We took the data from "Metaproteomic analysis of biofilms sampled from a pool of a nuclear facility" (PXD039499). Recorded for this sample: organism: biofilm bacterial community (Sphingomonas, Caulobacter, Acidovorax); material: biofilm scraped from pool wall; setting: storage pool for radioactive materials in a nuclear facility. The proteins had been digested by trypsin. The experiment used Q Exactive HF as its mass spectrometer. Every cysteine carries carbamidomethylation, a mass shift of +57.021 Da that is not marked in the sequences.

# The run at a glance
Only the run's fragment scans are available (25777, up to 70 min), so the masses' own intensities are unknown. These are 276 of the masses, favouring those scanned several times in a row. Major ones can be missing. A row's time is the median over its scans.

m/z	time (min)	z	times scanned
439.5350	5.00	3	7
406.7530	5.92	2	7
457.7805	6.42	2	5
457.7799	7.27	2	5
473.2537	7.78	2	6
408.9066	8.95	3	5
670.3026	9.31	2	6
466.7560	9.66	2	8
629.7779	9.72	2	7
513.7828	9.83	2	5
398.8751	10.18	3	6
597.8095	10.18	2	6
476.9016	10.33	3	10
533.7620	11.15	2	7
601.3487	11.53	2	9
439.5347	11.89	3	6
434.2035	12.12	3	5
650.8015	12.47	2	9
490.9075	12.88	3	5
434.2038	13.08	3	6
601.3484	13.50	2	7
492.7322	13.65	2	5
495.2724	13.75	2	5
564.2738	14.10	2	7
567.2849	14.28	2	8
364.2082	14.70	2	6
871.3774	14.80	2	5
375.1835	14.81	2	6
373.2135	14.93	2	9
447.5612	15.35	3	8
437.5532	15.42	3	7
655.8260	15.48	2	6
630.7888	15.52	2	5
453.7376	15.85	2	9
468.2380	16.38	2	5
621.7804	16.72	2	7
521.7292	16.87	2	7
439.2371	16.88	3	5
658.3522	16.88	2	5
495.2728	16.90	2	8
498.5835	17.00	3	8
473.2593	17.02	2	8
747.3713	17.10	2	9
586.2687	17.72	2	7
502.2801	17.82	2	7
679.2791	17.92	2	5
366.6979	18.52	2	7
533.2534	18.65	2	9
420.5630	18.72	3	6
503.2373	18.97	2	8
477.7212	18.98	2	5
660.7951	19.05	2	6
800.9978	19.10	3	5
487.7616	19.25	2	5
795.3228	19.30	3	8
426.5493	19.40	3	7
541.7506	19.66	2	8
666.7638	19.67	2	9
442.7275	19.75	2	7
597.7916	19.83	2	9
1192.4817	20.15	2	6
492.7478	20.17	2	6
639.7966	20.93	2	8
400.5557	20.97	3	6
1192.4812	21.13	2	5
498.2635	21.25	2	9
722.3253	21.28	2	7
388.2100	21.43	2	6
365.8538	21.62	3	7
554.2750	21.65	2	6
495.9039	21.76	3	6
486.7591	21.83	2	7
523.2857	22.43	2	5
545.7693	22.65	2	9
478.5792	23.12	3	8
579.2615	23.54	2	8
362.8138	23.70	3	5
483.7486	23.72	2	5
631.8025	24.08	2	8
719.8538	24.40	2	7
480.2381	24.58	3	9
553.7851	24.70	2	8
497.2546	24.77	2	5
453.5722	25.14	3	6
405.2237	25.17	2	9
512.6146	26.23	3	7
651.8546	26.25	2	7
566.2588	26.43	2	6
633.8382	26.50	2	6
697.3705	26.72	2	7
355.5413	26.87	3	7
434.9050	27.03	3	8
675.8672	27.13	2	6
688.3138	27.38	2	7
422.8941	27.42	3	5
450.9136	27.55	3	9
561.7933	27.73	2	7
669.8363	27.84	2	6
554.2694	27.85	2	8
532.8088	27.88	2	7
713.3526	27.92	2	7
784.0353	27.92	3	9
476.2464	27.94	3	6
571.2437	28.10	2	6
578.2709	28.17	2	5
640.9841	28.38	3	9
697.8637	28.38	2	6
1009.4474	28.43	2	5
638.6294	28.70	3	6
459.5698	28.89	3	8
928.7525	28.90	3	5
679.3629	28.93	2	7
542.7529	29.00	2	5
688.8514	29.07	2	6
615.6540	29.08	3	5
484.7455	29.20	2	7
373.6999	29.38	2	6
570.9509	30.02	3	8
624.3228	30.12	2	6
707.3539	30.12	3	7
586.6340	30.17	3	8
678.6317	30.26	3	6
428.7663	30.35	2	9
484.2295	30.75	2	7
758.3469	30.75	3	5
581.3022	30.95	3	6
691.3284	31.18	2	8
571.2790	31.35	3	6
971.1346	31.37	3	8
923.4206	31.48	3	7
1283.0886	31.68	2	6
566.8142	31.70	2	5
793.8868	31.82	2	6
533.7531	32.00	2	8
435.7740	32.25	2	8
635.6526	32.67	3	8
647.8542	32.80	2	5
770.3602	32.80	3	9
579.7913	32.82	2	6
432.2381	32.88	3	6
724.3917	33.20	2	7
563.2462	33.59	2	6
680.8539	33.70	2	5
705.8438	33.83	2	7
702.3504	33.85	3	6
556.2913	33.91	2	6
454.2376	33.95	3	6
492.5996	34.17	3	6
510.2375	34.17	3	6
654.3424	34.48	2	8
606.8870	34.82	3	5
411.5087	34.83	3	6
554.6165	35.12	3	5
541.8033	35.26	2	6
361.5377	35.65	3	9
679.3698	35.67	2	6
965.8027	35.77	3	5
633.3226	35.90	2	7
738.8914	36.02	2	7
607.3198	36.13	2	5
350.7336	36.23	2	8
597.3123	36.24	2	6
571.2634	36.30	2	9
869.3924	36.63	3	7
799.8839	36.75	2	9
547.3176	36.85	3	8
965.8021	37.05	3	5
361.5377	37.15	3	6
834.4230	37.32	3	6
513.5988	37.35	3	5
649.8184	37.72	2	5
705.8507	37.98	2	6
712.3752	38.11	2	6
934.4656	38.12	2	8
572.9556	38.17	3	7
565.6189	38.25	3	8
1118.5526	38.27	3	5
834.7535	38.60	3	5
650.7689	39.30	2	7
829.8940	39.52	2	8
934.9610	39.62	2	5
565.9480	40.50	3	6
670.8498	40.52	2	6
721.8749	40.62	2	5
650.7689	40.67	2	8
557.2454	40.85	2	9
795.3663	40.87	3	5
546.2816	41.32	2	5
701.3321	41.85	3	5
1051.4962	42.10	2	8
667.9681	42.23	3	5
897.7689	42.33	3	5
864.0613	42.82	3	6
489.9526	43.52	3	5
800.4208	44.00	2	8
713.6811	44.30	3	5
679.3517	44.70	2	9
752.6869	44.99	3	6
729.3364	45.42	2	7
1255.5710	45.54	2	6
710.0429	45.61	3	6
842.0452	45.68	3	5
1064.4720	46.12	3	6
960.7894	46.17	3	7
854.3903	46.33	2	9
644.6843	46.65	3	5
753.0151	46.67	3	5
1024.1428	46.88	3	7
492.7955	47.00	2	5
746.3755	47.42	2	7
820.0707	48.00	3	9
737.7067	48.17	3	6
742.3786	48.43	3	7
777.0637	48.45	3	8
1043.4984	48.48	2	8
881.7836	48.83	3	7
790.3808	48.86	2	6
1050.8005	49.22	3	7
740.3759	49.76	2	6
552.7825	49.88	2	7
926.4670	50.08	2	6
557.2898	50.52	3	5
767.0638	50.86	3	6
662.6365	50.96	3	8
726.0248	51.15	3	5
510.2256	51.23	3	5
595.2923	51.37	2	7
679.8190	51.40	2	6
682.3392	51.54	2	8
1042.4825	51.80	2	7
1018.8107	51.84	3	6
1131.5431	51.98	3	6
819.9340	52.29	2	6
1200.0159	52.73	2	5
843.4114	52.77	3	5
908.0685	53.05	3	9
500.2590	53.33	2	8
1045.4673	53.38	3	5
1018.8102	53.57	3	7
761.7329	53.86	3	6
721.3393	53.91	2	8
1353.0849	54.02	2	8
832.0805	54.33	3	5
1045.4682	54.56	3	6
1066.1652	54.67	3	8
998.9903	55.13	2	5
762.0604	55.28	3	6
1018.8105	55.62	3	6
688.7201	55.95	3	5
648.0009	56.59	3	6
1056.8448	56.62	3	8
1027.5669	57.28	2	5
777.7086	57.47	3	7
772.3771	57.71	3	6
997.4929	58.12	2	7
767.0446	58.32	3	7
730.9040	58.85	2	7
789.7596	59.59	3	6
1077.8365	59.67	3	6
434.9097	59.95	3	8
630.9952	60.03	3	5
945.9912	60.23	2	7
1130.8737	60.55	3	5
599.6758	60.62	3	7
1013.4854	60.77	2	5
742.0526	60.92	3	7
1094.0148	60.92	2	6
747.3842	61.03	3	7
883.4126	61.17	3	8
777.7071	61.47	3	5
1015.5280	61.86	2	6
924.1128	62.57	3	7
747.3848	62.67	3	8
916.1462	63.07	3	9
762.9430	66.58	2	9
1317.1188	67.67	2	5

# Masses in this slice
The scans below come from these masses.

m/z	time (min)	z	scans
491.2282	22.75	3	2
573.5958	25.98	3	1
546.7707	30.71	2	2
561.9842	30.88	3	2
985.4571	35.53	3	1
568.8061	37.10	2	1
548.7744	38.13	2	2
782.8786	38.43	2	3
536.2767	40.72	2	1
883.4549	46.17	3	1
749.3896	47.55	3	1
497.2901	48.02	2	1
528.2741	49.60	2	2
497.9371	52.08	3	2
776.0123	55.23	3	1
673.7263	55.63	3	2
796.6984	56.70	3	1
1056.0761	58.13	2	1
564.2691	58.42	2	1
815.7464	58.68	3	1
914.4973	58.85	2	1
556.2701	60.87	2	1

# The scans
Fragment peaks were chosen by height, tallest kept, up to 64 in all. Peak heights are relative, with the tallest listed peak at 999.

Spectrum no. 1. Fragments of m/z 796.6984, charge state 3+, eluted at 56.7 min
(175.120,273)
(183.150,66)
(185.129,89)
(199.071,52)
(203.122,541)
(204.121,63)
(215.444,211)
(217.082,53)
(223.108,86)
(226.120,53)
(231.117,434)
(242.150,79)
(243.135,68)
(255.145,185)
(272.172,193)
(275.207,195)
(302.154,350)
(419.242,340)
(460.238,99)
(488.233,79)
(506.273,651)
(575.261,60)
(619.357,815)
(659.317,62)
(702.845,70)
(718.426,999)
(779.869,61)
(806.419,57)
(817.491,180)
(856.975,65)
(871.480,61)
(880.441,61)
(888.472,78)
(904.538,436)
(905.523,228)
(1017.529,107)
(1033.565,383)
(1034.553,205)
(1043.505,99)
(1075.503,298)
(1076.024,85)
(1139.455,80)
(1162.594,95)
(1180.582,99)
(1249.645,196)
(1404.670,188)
Ions assigned:
175.12	y1+ +R
272.17	y2+ +P
419.24	y3+ +F
506.27	y4+ +S
619.36	y5+ +L
718.43	y6+ +V
817.49	y7+ +V
904.54	y8+ +S
1033.57	y9+ +E
1249.65	y11+ +SE
231.12	b2+ +MV
302.15	b3+ +A
488.23	b4+ +W
575.26	b5+ +S
1139.46	b10+
255.15	y2-NH3+
203.12	a2+
460.24	a4+
199.07	int. SE-H2O
217.08	int. SE
Sequences that fit:
1. MVAWSSSENM(+15.99)SEESVVLSFPR	99%

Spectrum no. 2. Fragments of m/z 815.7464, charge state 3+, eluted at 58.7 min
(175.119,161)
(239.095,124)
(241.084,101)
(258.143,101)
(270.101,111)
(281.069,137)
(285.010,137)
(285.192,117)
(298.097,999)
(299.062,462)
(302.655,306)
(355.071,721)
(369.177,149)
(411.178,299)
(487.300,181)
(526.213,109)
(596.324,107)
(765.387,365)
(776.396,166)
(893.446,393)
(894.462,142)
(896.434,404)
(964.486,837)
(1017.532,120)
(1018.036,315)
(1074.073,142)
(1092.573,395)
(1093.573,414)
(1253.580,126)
Ions assigned:
175.12	y1+ +R
487.30	y5+
765.39	y7+ +YD
893.45	y8+ +Q
964.49	y9+ +A
1092.57	y10+ +K
596.32	y11++ +V
1017.53	y19++
1074.07	y20++ +I
298.10	b2+ +CH
411.18	b3+ +I
526.21	b4+ +D
896.43	b8+
1253.58	b11+ +VEE
776.40	b14++ +VKA
894.46	y17-H2O++
270.10	a2+
258.14	int. LSG
1018.04	y19++ 13C
1093.57	y10+ 13C
Sequences that fit:
1. CHIDLSGIVEEVKAQYDAVAAR via the M+1 peak	99%

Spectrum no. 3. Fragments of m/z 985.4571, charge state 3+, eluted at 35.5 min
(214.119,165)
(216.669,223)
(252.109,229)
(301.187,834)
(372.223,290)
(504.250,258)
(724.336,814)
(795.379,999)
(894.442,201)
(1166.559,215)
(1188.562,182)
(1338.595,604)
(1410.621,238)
Ions assigned:
504.25	y4+
724.34	y6+ +GY
795.38	y7+ +A
894.44	y8+ +V
1166.56	y11+ +GNT
1338.60	y13+ +GD
214.12	b3+ +AAA
1188.56	b13+
Sequences that fit:
1. AAAEPASPASTAYPTSAAGDGNTVAGYNQSR via the M+1 peak	90%

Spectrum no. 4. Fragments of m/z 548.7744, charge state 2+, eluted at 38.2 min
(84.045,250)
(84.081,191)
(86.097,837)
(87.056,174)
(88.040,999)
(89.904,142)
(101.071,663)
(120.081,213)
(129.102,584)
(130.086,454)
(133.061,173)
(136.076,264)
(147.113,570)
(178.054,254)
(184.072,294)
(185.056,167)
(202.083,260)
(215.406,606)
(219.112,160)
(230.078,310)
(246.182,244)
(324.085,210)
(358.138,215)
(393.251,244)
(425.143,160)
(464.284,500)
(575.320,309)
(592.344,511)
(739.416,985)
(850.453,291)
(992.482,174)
Ions assigned:
147.11	y1+ +K
246.18	y2+ +V
393.25	y3+ +F
464.28	y4+ +A
592.34	y5+ +Q
739.42	y6+ +F
230.08	b2+ +ND
358.14	b3+ +Q
129.10	y1-H2O+
130.09	y1-NH3+
575.32	y5-NH3+
850.45	y7-NH3+
87.06	a1+
202.08	a2+
219.11	int. AF
84.05	immonium Q-NH3
84.08	immonium K-NH3
88.04	immonium D
101.07	immonium Q
120.08	immonium F
Sequences that fit:
1. NDQFQAFVK	99%

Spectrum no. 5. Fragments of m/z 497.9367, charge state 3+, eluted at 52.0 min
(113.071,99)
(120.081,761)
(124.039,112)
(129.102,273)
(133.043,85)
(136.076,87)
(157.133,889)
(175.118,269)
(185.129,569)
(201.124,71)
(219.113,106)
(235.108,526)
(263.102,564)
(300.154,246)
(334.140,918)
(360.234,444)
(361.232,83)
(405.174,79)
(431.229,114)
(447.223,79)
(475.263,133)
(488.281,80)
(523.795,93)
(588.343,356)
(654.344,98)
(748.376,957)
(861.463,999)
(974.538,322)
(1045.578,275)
Ions assigned:
175.12	y1+ +R
360.23	y3+ +GK
475.26	y4+ +D
588.34	y5+ +L
748.38	y6+ +C
861.46	y7+ +L
431.23	y7++
974.54	y8+ +L
1045.58	y9+ +A
654.34	y11++ +DF
185.13	b2+ +LA
300.15	b3+ +D
447.22	b4+ +F
157.13	a2+
219.11	int. FA
235.11	int. DF-CO
263.10	int. DF
334.14	int. ADF
405.17	int. ADFA
120.08	immonium F
133.04	immonium C(cam)
Sequences that fit:
1. LADFALLCLDGKR	99%

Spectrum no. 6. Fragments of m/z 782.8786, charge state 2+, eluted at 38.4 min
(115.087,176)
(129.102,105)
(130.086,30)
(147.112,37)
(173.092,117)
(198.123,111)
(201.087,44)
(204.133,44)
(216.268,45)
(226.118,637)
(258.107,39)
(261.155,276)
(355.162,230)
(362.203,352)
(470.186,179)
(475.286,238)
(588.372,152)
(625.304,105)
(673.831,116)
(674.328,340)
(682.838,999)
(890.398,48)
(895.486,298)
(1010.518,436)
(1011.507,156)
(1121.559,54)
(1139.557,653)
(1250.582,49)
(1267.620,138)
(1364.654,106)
Ions assigned:
147.11	y1+ +K
204.13	y2+ +G
261.16	y3+ +G
362.20	y4+ +T
475.29	y5+ +L
588.37	y6+ +L
895.49	y9+ +GSY
1010.52	y10+ +D
1139.56	y11+ +E
1267.62	y12+ +Q
1364.65	y13+ +P
682.84	y13++
201.09	b2+ +AE
129.10	y1-H2O+
130.09	y1-NH3+
1121.56	y11-H2O+
1250.58	y12-NH3+
625.30	y12-H2O++
673.83	y13-H2O++
674.33	y13-NH3++
173.09	a2+
198.12	int. PQ-CO
226.12	int. PQ
258.11	int. QE
355.16	int. EPQ
470.19	int. PQED
Sequences that fit:
1. AEPQEDGSYLLTGGK	99%

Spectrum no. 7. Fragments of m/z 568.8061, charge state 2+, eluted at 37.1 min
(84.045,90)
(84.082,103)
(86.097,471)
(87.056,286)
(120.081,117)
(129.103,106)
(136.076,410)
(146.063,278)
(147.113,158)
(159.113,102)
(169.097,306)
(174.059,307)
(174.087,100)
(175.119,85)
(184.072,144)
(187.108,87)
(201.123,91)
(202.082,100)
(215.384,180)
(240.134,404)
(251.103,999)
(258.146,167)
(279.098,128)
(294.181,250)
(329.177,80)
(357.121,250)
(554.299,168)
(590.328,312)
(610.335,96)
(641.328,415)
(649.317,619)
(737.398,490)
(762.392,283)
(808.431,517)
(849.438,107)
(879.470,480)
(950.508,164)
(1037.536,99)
Ions assigned:
175.12	y1+ +R
590.33	y5+
737.40	y6+ +F
808.43	y7+ +A
879.47	y8+ +A
950.51	y9+ +A
1037.54	y10+ +S
187.11	b2+ +VS
258.15	b3+ +A
329.18	b4+ +A
762.39	b8+
169.10	b2-H2O+
240.13	b3-H2O+
159.11	a2+
201.12	int. LS
86.10	immonium L/I
87.06	immonium N
120.08	immonium F
Sequences that fit:
1. VSAAAFTNLSR	99%

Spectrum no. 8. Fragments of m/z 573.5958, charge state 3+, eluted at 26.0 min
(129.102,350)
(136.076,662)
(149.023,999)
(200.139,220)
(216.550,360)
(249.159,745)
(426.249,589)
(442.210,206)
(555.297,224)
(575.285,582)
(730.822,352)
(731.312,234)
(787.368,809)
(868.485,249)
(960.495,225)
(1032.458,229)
Ions assigned:
575.29	y5+
787.37	y7+ +PD
1032.46	y10+ +GGM
730.82	y14++
Sequences that fit:
1. SGISGFHGGMPDSGQQR via the M+1 peak	90%

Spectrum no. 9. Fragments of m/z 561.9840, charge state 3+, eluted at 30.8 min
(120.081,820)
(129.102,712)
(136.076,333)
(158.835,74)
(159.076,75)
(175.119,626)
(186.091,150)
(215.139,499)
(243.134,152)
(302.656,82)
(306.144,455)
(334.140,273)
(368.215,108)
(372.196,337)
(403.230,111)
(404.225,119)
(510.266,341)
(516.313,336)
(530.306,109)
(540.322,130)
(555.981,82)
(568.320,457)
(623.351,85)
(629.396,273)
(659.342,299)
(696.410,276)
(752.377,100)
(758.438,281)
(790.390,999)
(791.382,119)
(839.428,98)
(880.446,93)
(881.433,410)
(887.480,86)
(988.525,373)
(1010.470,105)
Ions assigned:
175.12	y1+ +R
403.23	y3+ +LD
516.31	y4+ +L
629.40	y5+ +L
758.44	y6+ +E
887.48	y7+ +E
988.53	y8+ +T
372.20	b3+ +TRN
568.32	b5+ +PV
696.41	b6+ +K
540.32	a5+
555.98	parent-H2O+++
Sequences that fit:
1. TRNPVKTEELLLDR	99%

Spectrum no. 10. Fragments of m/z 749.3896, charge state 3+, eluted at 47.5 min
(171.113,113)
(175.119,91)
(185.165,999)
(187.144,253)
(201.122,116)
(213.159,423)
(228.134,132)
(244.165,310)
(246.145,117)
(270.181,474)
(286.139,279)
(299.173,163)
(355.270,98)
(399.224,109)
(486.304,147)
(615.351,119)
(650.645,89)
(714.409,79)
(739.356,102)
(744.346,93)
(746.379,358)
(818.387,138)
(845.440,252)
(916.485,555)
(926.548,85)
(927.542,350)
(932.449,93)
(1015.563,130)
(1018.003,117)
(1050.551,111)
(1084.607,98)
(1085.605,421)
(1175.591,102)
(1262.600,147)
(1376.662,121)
Ions assigned:
244.17	y2+ +PK
486.30	y5+ +GGK
615.35	y6+ +E
746.38	y7+ +M
845.44	y8+ +V
916.49	y9+ +A
1015.56	y10+ +V
1175.59	y11+ +C
1262.60	y12+ +S
1376.66	y13+ +N
739.36	y14++ +T
818.39	y16++ +GT
932.45	y18++ +DL
213.16	b2+ +VI
270.18	b3+ +G
299.17	y6-H2O++
185.17	a2+
171.11	int. IG
286.14	int. GID
399.22	int. IGID
Sequences that fit:
1. VIGIDLGTTNSCVAVMEGGKPK	99%

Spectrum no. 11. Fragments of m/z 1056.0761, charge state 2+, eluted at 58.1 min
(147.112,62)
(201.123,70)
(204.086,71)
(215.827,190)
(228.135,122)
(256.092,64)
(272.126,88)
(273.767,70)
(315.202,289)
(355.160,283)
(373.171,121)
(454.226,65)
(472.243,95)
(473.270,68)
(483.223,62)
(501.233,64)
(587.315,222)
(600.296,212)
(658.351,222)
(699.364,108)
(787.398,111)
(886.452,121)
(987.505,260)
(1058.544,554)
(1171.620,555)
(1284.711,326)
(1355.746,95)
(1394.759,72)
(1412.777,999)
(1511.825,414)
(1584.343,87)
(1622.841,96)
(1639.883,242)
Ions assigned: nothing assigned
Sequences that fit: no peptide assigned

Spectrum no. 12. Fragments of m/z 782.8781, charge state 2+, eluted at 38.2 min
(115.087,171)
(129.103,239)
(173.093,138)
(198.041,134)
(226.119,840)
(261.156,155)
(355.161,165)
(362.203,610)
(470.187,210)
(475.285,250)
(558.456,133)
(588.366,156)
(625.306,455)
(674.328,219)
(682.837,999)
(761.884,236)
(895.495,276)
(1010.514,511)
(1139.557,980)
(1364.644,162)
Same precursor as scan 6 and at about the same time. Recurring here: scan 6's y3+, y4+, y5+, y6+, y9+, y10+, y11+ and y13++.
Ions assigned:
261.16	y3+ +GGK
362.20	y4+ +T
475.29	y5+ +L
588.37	y6+ +L
895.50	y9+ +GSY
1010.51	y10+ +D
1139.56	y11+ +E
682.84	y13++ +PQ
129.10	y1-H2O+
625.31	y12-H2O++
674.33	y13-NH3++
173.09	a2+
226.12	int. PQ
355.16	int. EPQ
470.19	int. PQED
Sequences that fit:
1. AEPQEDGSYLLTGGK	99%

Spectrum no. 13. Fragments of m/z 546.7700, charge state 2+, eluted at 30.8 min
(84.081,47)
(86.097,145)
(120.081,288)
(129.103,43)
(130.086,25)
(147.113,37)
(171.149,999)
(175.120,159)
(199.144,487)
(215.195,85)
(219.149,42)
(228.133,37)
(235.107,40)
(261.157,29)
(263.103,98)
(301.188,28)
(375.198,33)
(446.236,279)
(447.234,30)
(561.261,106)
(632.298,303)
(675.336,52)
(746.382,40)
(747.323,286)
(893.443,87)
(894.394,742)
Ions assigned:
175.12	y1+ +R
375.20	y3+ +AE
446.24	y4+ +A
561.26	y5+ +D
632.30	y6+ +A
747.32	y7+ +D
894.39	y8+ +F
199.14	b2+ +VV
171.15	a2+
235.11	int. FD-CO
263.10	int. FD
120.08	immonium F
Sequences that fit:
1. VVFDADAAER	99%

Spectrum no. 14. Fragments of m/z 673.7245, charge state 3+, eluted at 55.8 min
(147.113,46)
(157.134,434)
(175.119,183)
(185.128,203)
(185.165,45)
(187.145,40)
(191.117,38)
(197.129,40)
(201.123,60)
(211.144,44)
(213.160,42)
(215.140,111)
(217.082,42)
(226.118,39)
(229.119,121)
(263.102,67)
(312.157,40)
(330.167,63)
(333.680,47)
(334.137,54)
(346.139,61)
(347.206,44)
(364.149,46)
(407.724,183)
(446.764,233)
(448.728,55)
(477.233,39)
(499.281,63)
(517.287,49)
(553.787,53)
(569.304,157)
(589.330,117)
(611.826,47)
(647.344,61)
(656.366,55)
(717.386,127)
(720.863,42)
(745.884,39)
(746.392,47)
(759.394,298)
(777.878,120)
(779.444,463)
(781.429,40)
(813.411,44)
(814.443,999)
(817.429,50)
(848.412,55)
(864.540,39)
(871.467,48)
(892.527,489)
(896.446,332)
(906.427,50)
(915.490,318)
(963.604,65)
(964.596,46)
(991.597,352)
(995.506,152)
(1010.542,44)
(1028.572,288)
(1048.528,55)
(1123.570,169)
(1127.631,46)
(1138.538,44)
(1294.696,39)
Ions assigned:
175.12	y1+ +R
347.21	y3+ +TA
589.33	y5+ +LE
717.39	y6+ +Q
814.44	y7+ +P
407.72	y7++
915.49	y8+ +T
1028.57	y9+ +L
1127.63	y10+ +V
569.30	b5+
333.68	b6++ +P
779.44	b7+ +L
892.53	b8+ +L
446.76	b8++
991.60	b9+ +V
963.60	a9+
185.17	int. LV-CO
187.15	int. LT-CO
197.13	int. VP
211.14	int. PL
213.16	int. LV
215.14	int. LT
226.12	int. PQ
Sequences that fit:
1. ERPSVPLLVLTPQLETAR	50%
2. ERPSVPILVLTPQLETAR	50%
The sequence fits with Ile and with Leu.

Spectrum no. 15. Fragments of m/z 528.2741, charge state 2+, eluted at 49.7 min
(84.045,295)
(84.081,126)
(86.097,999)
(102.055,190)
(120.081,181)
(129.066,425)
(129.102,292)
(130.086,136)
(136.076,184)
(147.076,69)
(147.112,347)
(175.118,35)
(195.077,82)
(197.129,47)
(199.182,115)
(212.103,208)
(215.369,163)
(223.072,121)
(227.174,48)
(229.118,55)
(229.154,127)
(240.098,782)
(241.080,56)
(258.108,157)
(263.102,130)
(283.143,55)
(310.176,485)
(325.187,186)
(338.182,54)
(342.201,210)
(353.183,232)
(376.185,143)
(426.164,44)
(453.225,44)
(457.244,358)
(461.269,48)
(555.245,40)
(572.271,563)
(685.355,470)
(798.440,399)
Ions assigned:
147.11	y1+ +K
310.18	y2+ +Y
457.24	y3+ +F
572.27	y4+ +D
685.36	y5+ +L
798.44	y6+ +L
258.11	b2+ +EQ
129.10	y1-H2O+
130.09	y1-NH3+
555.25	y4-NH3+
240.10	b2-H2O+
241.08	b2-NH3+
353.18	b3-H2O+
102.06	a1+
199.18	int. LL-CO
227.17	int. LL
229.12	int. LD
263.10	int. DF
342.20	int. LLD
376.19	int. LDF
426.16	int. DFY
84.05	immonium E-H2O
84.08	immonium K-NH3
86.10	immonium L/I
120.08	immonium F
136.08	immonium Y
Sequences that fit:
1. EQLLDFYK	95%

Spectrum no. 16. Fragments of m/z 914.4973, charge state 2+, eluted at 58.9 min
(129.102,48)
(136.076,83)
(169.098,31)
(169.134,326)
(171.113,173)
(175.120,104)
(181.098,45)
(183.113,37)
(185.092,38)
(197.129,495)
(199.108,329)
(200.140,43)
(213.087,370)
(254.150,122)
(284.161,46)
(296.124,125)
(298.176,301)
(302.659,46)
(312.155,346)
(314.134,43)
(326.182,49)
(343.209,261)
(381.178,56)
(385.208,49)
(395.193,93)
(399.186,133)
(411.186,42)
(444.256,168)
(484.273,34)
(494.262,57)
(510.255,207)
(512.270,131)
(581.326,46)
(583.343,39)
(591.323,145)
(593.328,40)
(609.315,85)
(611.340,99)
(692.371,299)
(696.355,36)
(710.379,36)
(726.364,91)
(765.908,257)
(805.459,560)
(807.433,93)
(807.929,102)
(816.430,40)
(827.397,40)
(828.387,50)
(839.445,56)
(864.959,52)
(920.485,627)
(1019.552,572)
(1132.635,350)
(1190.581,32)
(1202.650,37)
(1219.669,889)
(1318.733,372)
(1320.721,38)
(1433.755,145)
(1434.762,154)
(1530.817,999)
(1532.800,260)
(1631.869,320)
Ions assigned:
175.12	y1+ +R
343.21	y3+ +PA
444.26	y4+ +T
591.32	y5+ +F
692.37	y6+ +T
805.46	y7+ +L
920.49	y8+ +D
1019.55	y9+ +V
1132.64	y10+ +L
1219.67	y11+ +S
1318.73	y12+ +V
1433.76	y13+ +D
1530.82	y14+ +P
765.91	y14++
1631.87	y15+ +T
816.43	y15++
864.96	y16++ +P
197.13	b2+ +VP
298.18	b3+ +T
510.26	b5+ +PD
609.32	b6+ +V
696.36	b7+ +S
326.18	y3-NH3+
1202.65	y11-NH3+
807.43	y15-H2O++
807.93	y15-NH3++
169.13	a2+
581.33	a6+
169.10	int. PA
171.11	int. PT-CO
181.10	int. PT-H2O
185.09	int. PD-CO
199.11	int. PT
213.09	int. PD
296.12	int. TPD-H2O
312.16	int. PDV
314.13	int. TPD
399.19	int. PDVS
411.19	int. PTPD
512.27	int. PDVSL
611.34	int. PDVSLV
1434.76	y13+ 13C
Sequences that fit:
1. VPTPDVSLVDLTFTPAR	99%

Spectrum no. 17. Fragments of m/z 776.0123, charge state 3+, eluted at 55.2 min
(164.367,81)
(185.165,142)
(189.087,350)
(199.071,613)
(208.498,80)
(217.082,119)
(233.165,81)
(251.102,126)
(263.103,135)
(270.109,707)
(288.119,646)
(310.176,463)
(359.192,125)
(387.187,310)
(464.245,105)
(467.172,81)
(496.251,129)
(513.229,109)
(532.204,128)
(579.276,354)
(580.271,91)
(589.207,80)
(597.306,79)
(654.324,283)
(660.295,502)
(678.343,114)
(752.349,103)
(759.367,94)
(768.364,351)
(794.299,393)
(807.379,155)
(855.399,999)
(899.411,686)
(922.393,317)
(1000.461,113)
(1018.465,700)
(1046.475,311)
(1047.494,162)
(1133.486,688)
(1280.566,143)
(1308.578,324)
Ions assigned:
310.18	y2+ +YK
496.25	y3+ +W
597.31	y4+ +T
654.32	y5+ +G
768.36	y6+ +N
855.40	y7+ +S
1018.47	y8+ +Y
1133.49	y9+ +D
1280.57	y10+ +F
217.08	b2+ +DT
288.12	b3+ +A
387.19	b4+ +V
899.41	b9+
1046.48	b10+ +F
1308.58	b12+ +FD
580.27	y4-NH3+
1000.46	y8-H2O+
199.07	b2-H2O+
270.11	b3-H2O+
189.09	a2+
359.19	a4+
251.10	int. YS
263.10	int. DF
532.20	int. PGDDF
Sequences that fit:
1. DTAVKPGDDFFDYSNGTWYK	99%

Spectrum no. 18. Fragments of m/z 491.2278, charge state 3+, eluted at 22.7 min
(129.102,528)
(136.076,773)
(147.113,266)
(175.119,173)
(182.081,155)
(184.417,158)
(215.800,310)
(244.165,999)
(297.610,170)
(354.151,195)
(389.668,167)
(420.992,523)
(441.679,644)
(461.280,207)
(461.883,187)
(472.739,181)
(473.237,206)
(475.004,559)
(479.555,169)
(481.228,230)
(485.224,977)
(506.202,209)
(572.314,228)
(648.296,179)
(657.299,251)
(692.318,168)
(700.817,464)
Ions assigned: nothing assigned
Sequences that fit: none found

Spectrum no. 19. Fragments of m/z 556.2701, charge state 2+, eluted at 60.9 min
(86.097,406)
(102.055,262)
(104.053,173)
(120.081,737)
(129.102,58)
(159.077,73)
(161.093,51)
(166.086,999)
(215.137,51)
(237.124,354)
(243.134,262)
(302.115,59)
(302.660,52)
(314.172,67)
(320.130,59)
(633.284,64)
Ions assigned:
166.09	y1+ +F
237.12	y2+ +A
320.13	b3+ +STM
633.28	b6+ +ALE
302.12	b3-H2O+
161.09	a2+
215.14	int. LE-CO
243.13	int. LE
314.17	int. ALE
86.10	immonium L/I
102.06	immonium E
104.05	immonium M
120.08	immonium F
Sequences that fit:
1. STMALELEAF	90%

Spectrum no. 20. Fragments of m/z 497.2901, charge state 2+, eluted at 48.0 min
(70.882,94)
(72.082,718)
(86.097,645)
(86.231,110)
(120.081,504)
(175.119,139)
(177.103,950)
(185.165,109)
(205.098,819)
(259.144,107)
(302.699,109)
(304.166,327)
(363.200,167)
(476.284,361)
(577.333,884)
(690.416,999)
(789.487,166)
Ions assigned:
175.12	y1+ +R
363.20	y3+ +ST
476.28	y4+ +L
577.33	y5+ +T
690.42	y6+ +L
789.49	y7+ +V
205.10	b2+ +GF
304.17	b3+ +V
259.14	y2-NH3+
177.10	a2+
72.08	immonium V
86.10	immonium L/I
120.08	immonium F
Sequences that fit:
1. GFVLTLSTR	99%

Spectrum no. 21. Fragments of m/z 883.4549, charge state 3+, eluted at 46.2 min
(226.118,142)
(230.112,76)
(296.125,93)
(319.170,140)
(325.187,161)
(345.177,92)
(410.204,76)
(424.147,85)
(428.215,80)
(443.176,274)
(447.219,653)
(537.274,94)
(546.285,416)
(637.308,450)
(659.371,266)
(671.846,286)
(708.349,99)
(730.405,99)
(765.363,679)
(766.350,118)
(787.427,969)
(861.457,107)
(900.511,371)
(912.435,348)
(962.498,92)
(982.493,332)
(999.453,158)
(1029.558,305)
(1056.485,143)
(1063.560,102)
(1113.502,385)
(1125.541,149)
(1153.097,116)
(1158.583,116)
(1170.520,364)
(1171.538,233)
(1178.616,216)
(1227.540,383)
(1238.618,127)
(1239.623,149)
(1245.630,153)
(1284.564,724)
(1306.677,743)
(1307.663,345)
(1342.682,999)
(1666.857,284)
Ions assigned:
447.22	y4+
546.29	y5+ +V
659.37	y6+ +I
730.41	y7+ +A
787.43	y8+ +G
900.51	y9+ +L
1029.56	y10+ +E
1158.58	y11+ +E
1245.63	y12+ +S
1342.68	y13+ +P
671.85	y13++
1666.86	y16+ +PVQ
1238.62	y25++
345.18	b4+
982.49	b11+
1178.62	b13+ +PV
1306.68	b14+ +Q
226.12	b3-H2O+
428.22	b5-H2O+
325.19	int. PVQ
443.18	int. PSEE
Sequences that fit:
1. ATATTGTGIHAPVQPSEELGAIVGNEK	99%
Likely interfering peptide: FSSCGGGGGSFGAGGGFGSR/2 at m/z 883.37, with y3+ 319.17, y7+ 637.31, y9+ 765.36, y10+ 912.44, y12+ 1056.49, y13+ 1113.50, y14+ 1170.52, y15+ 1227.54, y16+ 1284.56

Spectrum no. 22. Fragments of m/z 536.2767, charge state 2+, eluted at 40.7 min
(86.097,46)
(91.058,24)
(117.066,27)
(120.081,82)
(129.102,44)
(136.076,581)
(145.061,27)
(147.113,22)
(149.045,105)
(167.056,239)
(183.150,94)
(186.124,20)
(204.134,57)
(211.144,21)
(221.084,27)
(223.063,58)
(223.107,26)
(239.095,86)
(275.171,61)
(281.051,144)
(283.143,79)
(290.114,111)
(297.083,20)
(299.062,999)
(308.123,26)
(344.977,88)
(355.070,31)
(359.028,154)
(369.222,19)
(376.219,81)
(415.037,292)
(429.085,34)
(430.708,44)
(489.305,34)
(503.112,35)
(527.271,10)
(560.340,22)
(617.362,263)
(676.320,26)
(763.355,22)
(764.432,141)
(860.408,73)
Ions assigned:
147.11	y1+ +K
204.13	y2+ +G
275.17	y3+ +A
376.22	y4+ +T
489.31	y5+ +L
560.34	y6+ +A
617.36	y7+ +G
764.43	y8+ +F
145.06	b2+ +GS
308.12	b3+ +Y
129.10	y1-H2O+
186.12	y2-H2O+
290.11	b3-H2O+
117.07	a2+
527.27	parent-H2O++
86.10	immonium L/I
120.08	immonium F
136.08	immonium Y
Sequences that fit:
1. GSYFGALTAGK	99%

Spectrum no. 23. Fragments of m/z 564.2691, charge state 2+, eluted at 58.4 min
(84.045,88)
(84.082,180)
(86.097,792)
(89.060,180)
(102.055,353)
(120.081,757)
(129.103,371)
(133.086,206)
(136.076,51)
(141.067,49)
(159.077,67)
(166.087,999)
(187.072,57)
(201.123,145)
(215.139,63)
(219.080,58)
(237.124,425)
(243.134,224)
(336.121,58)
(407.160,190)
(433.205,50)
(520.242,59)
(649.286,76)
Relative to scan 19, the neutral mass is about 16.00 Da heavier. Shared peaks include scan 19's y1+ and y2+. Shifted by that mass: scan 19's b3+ to 336.12, b6+ to 649.29.
Ions assigned:
166.09	y1+ +F
237.12	y2+ +A
336.12	b3+ +STM(+15.99)
407.16	b4+ +A
520.24	b5+ +L
649.29	b6+ +E
215.14	int. LE-CO
219.08	int. M(+15.99)A
243.13	int. LE
84.05	immonium E-H2O
86.10	immonium L/I
102.06	immonium E
120.08	immonium F
Sequences that fit:
1. STM(+15.99)ALELEAF	99%

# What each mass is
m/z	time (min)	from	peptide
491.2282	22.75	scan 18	unknown
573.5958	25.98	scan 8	SGISGFHGGMPDSGQQR via the M+1 peak
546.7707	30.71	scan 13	VVFDADAAER
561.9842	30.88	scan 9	TRNPVKTEELLLDR
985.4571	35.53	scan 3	AAAEPASPASTAYPTSAAGDGNTVAGYNQSR via the M+1 peak
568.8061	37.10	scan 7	VSAAAFTNLSR
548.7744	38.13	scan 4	NDQFQAFVK
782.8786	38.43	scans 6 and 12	AEPQEDGSYLLTGGK
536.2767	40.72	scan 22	GSYFGALTAGK
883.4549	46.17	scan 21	ATATTGTGIHAPVQPSEELGAIVGNEK
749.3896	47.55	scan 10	VIGIDLGTTNSCVAVMEGGKPK
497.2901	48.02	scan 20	GFVLTLSTR
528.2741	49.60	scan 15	EQLLDFYK
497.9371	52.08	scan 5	LADFALLCLDGKR
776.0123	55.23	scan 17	DTAVKPGDDFFDYSNGTWYK
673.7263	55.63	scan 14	ERPSVPLLVLTPQLETAR (I or L uncertain)
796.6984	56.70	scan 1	MVAWSSSENM(+15.99)SEESVVLSFPR
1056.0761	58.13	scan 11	unknown
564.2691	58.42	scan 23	STM(+15.99)ALELEAF
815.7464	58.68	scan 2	CHIDLSGIVEEVKAQYDAVAAR via the M+1 peak
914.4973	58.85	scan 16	VPTPDVSLVDLTFTPAR
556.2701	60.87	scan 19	STMALELEAF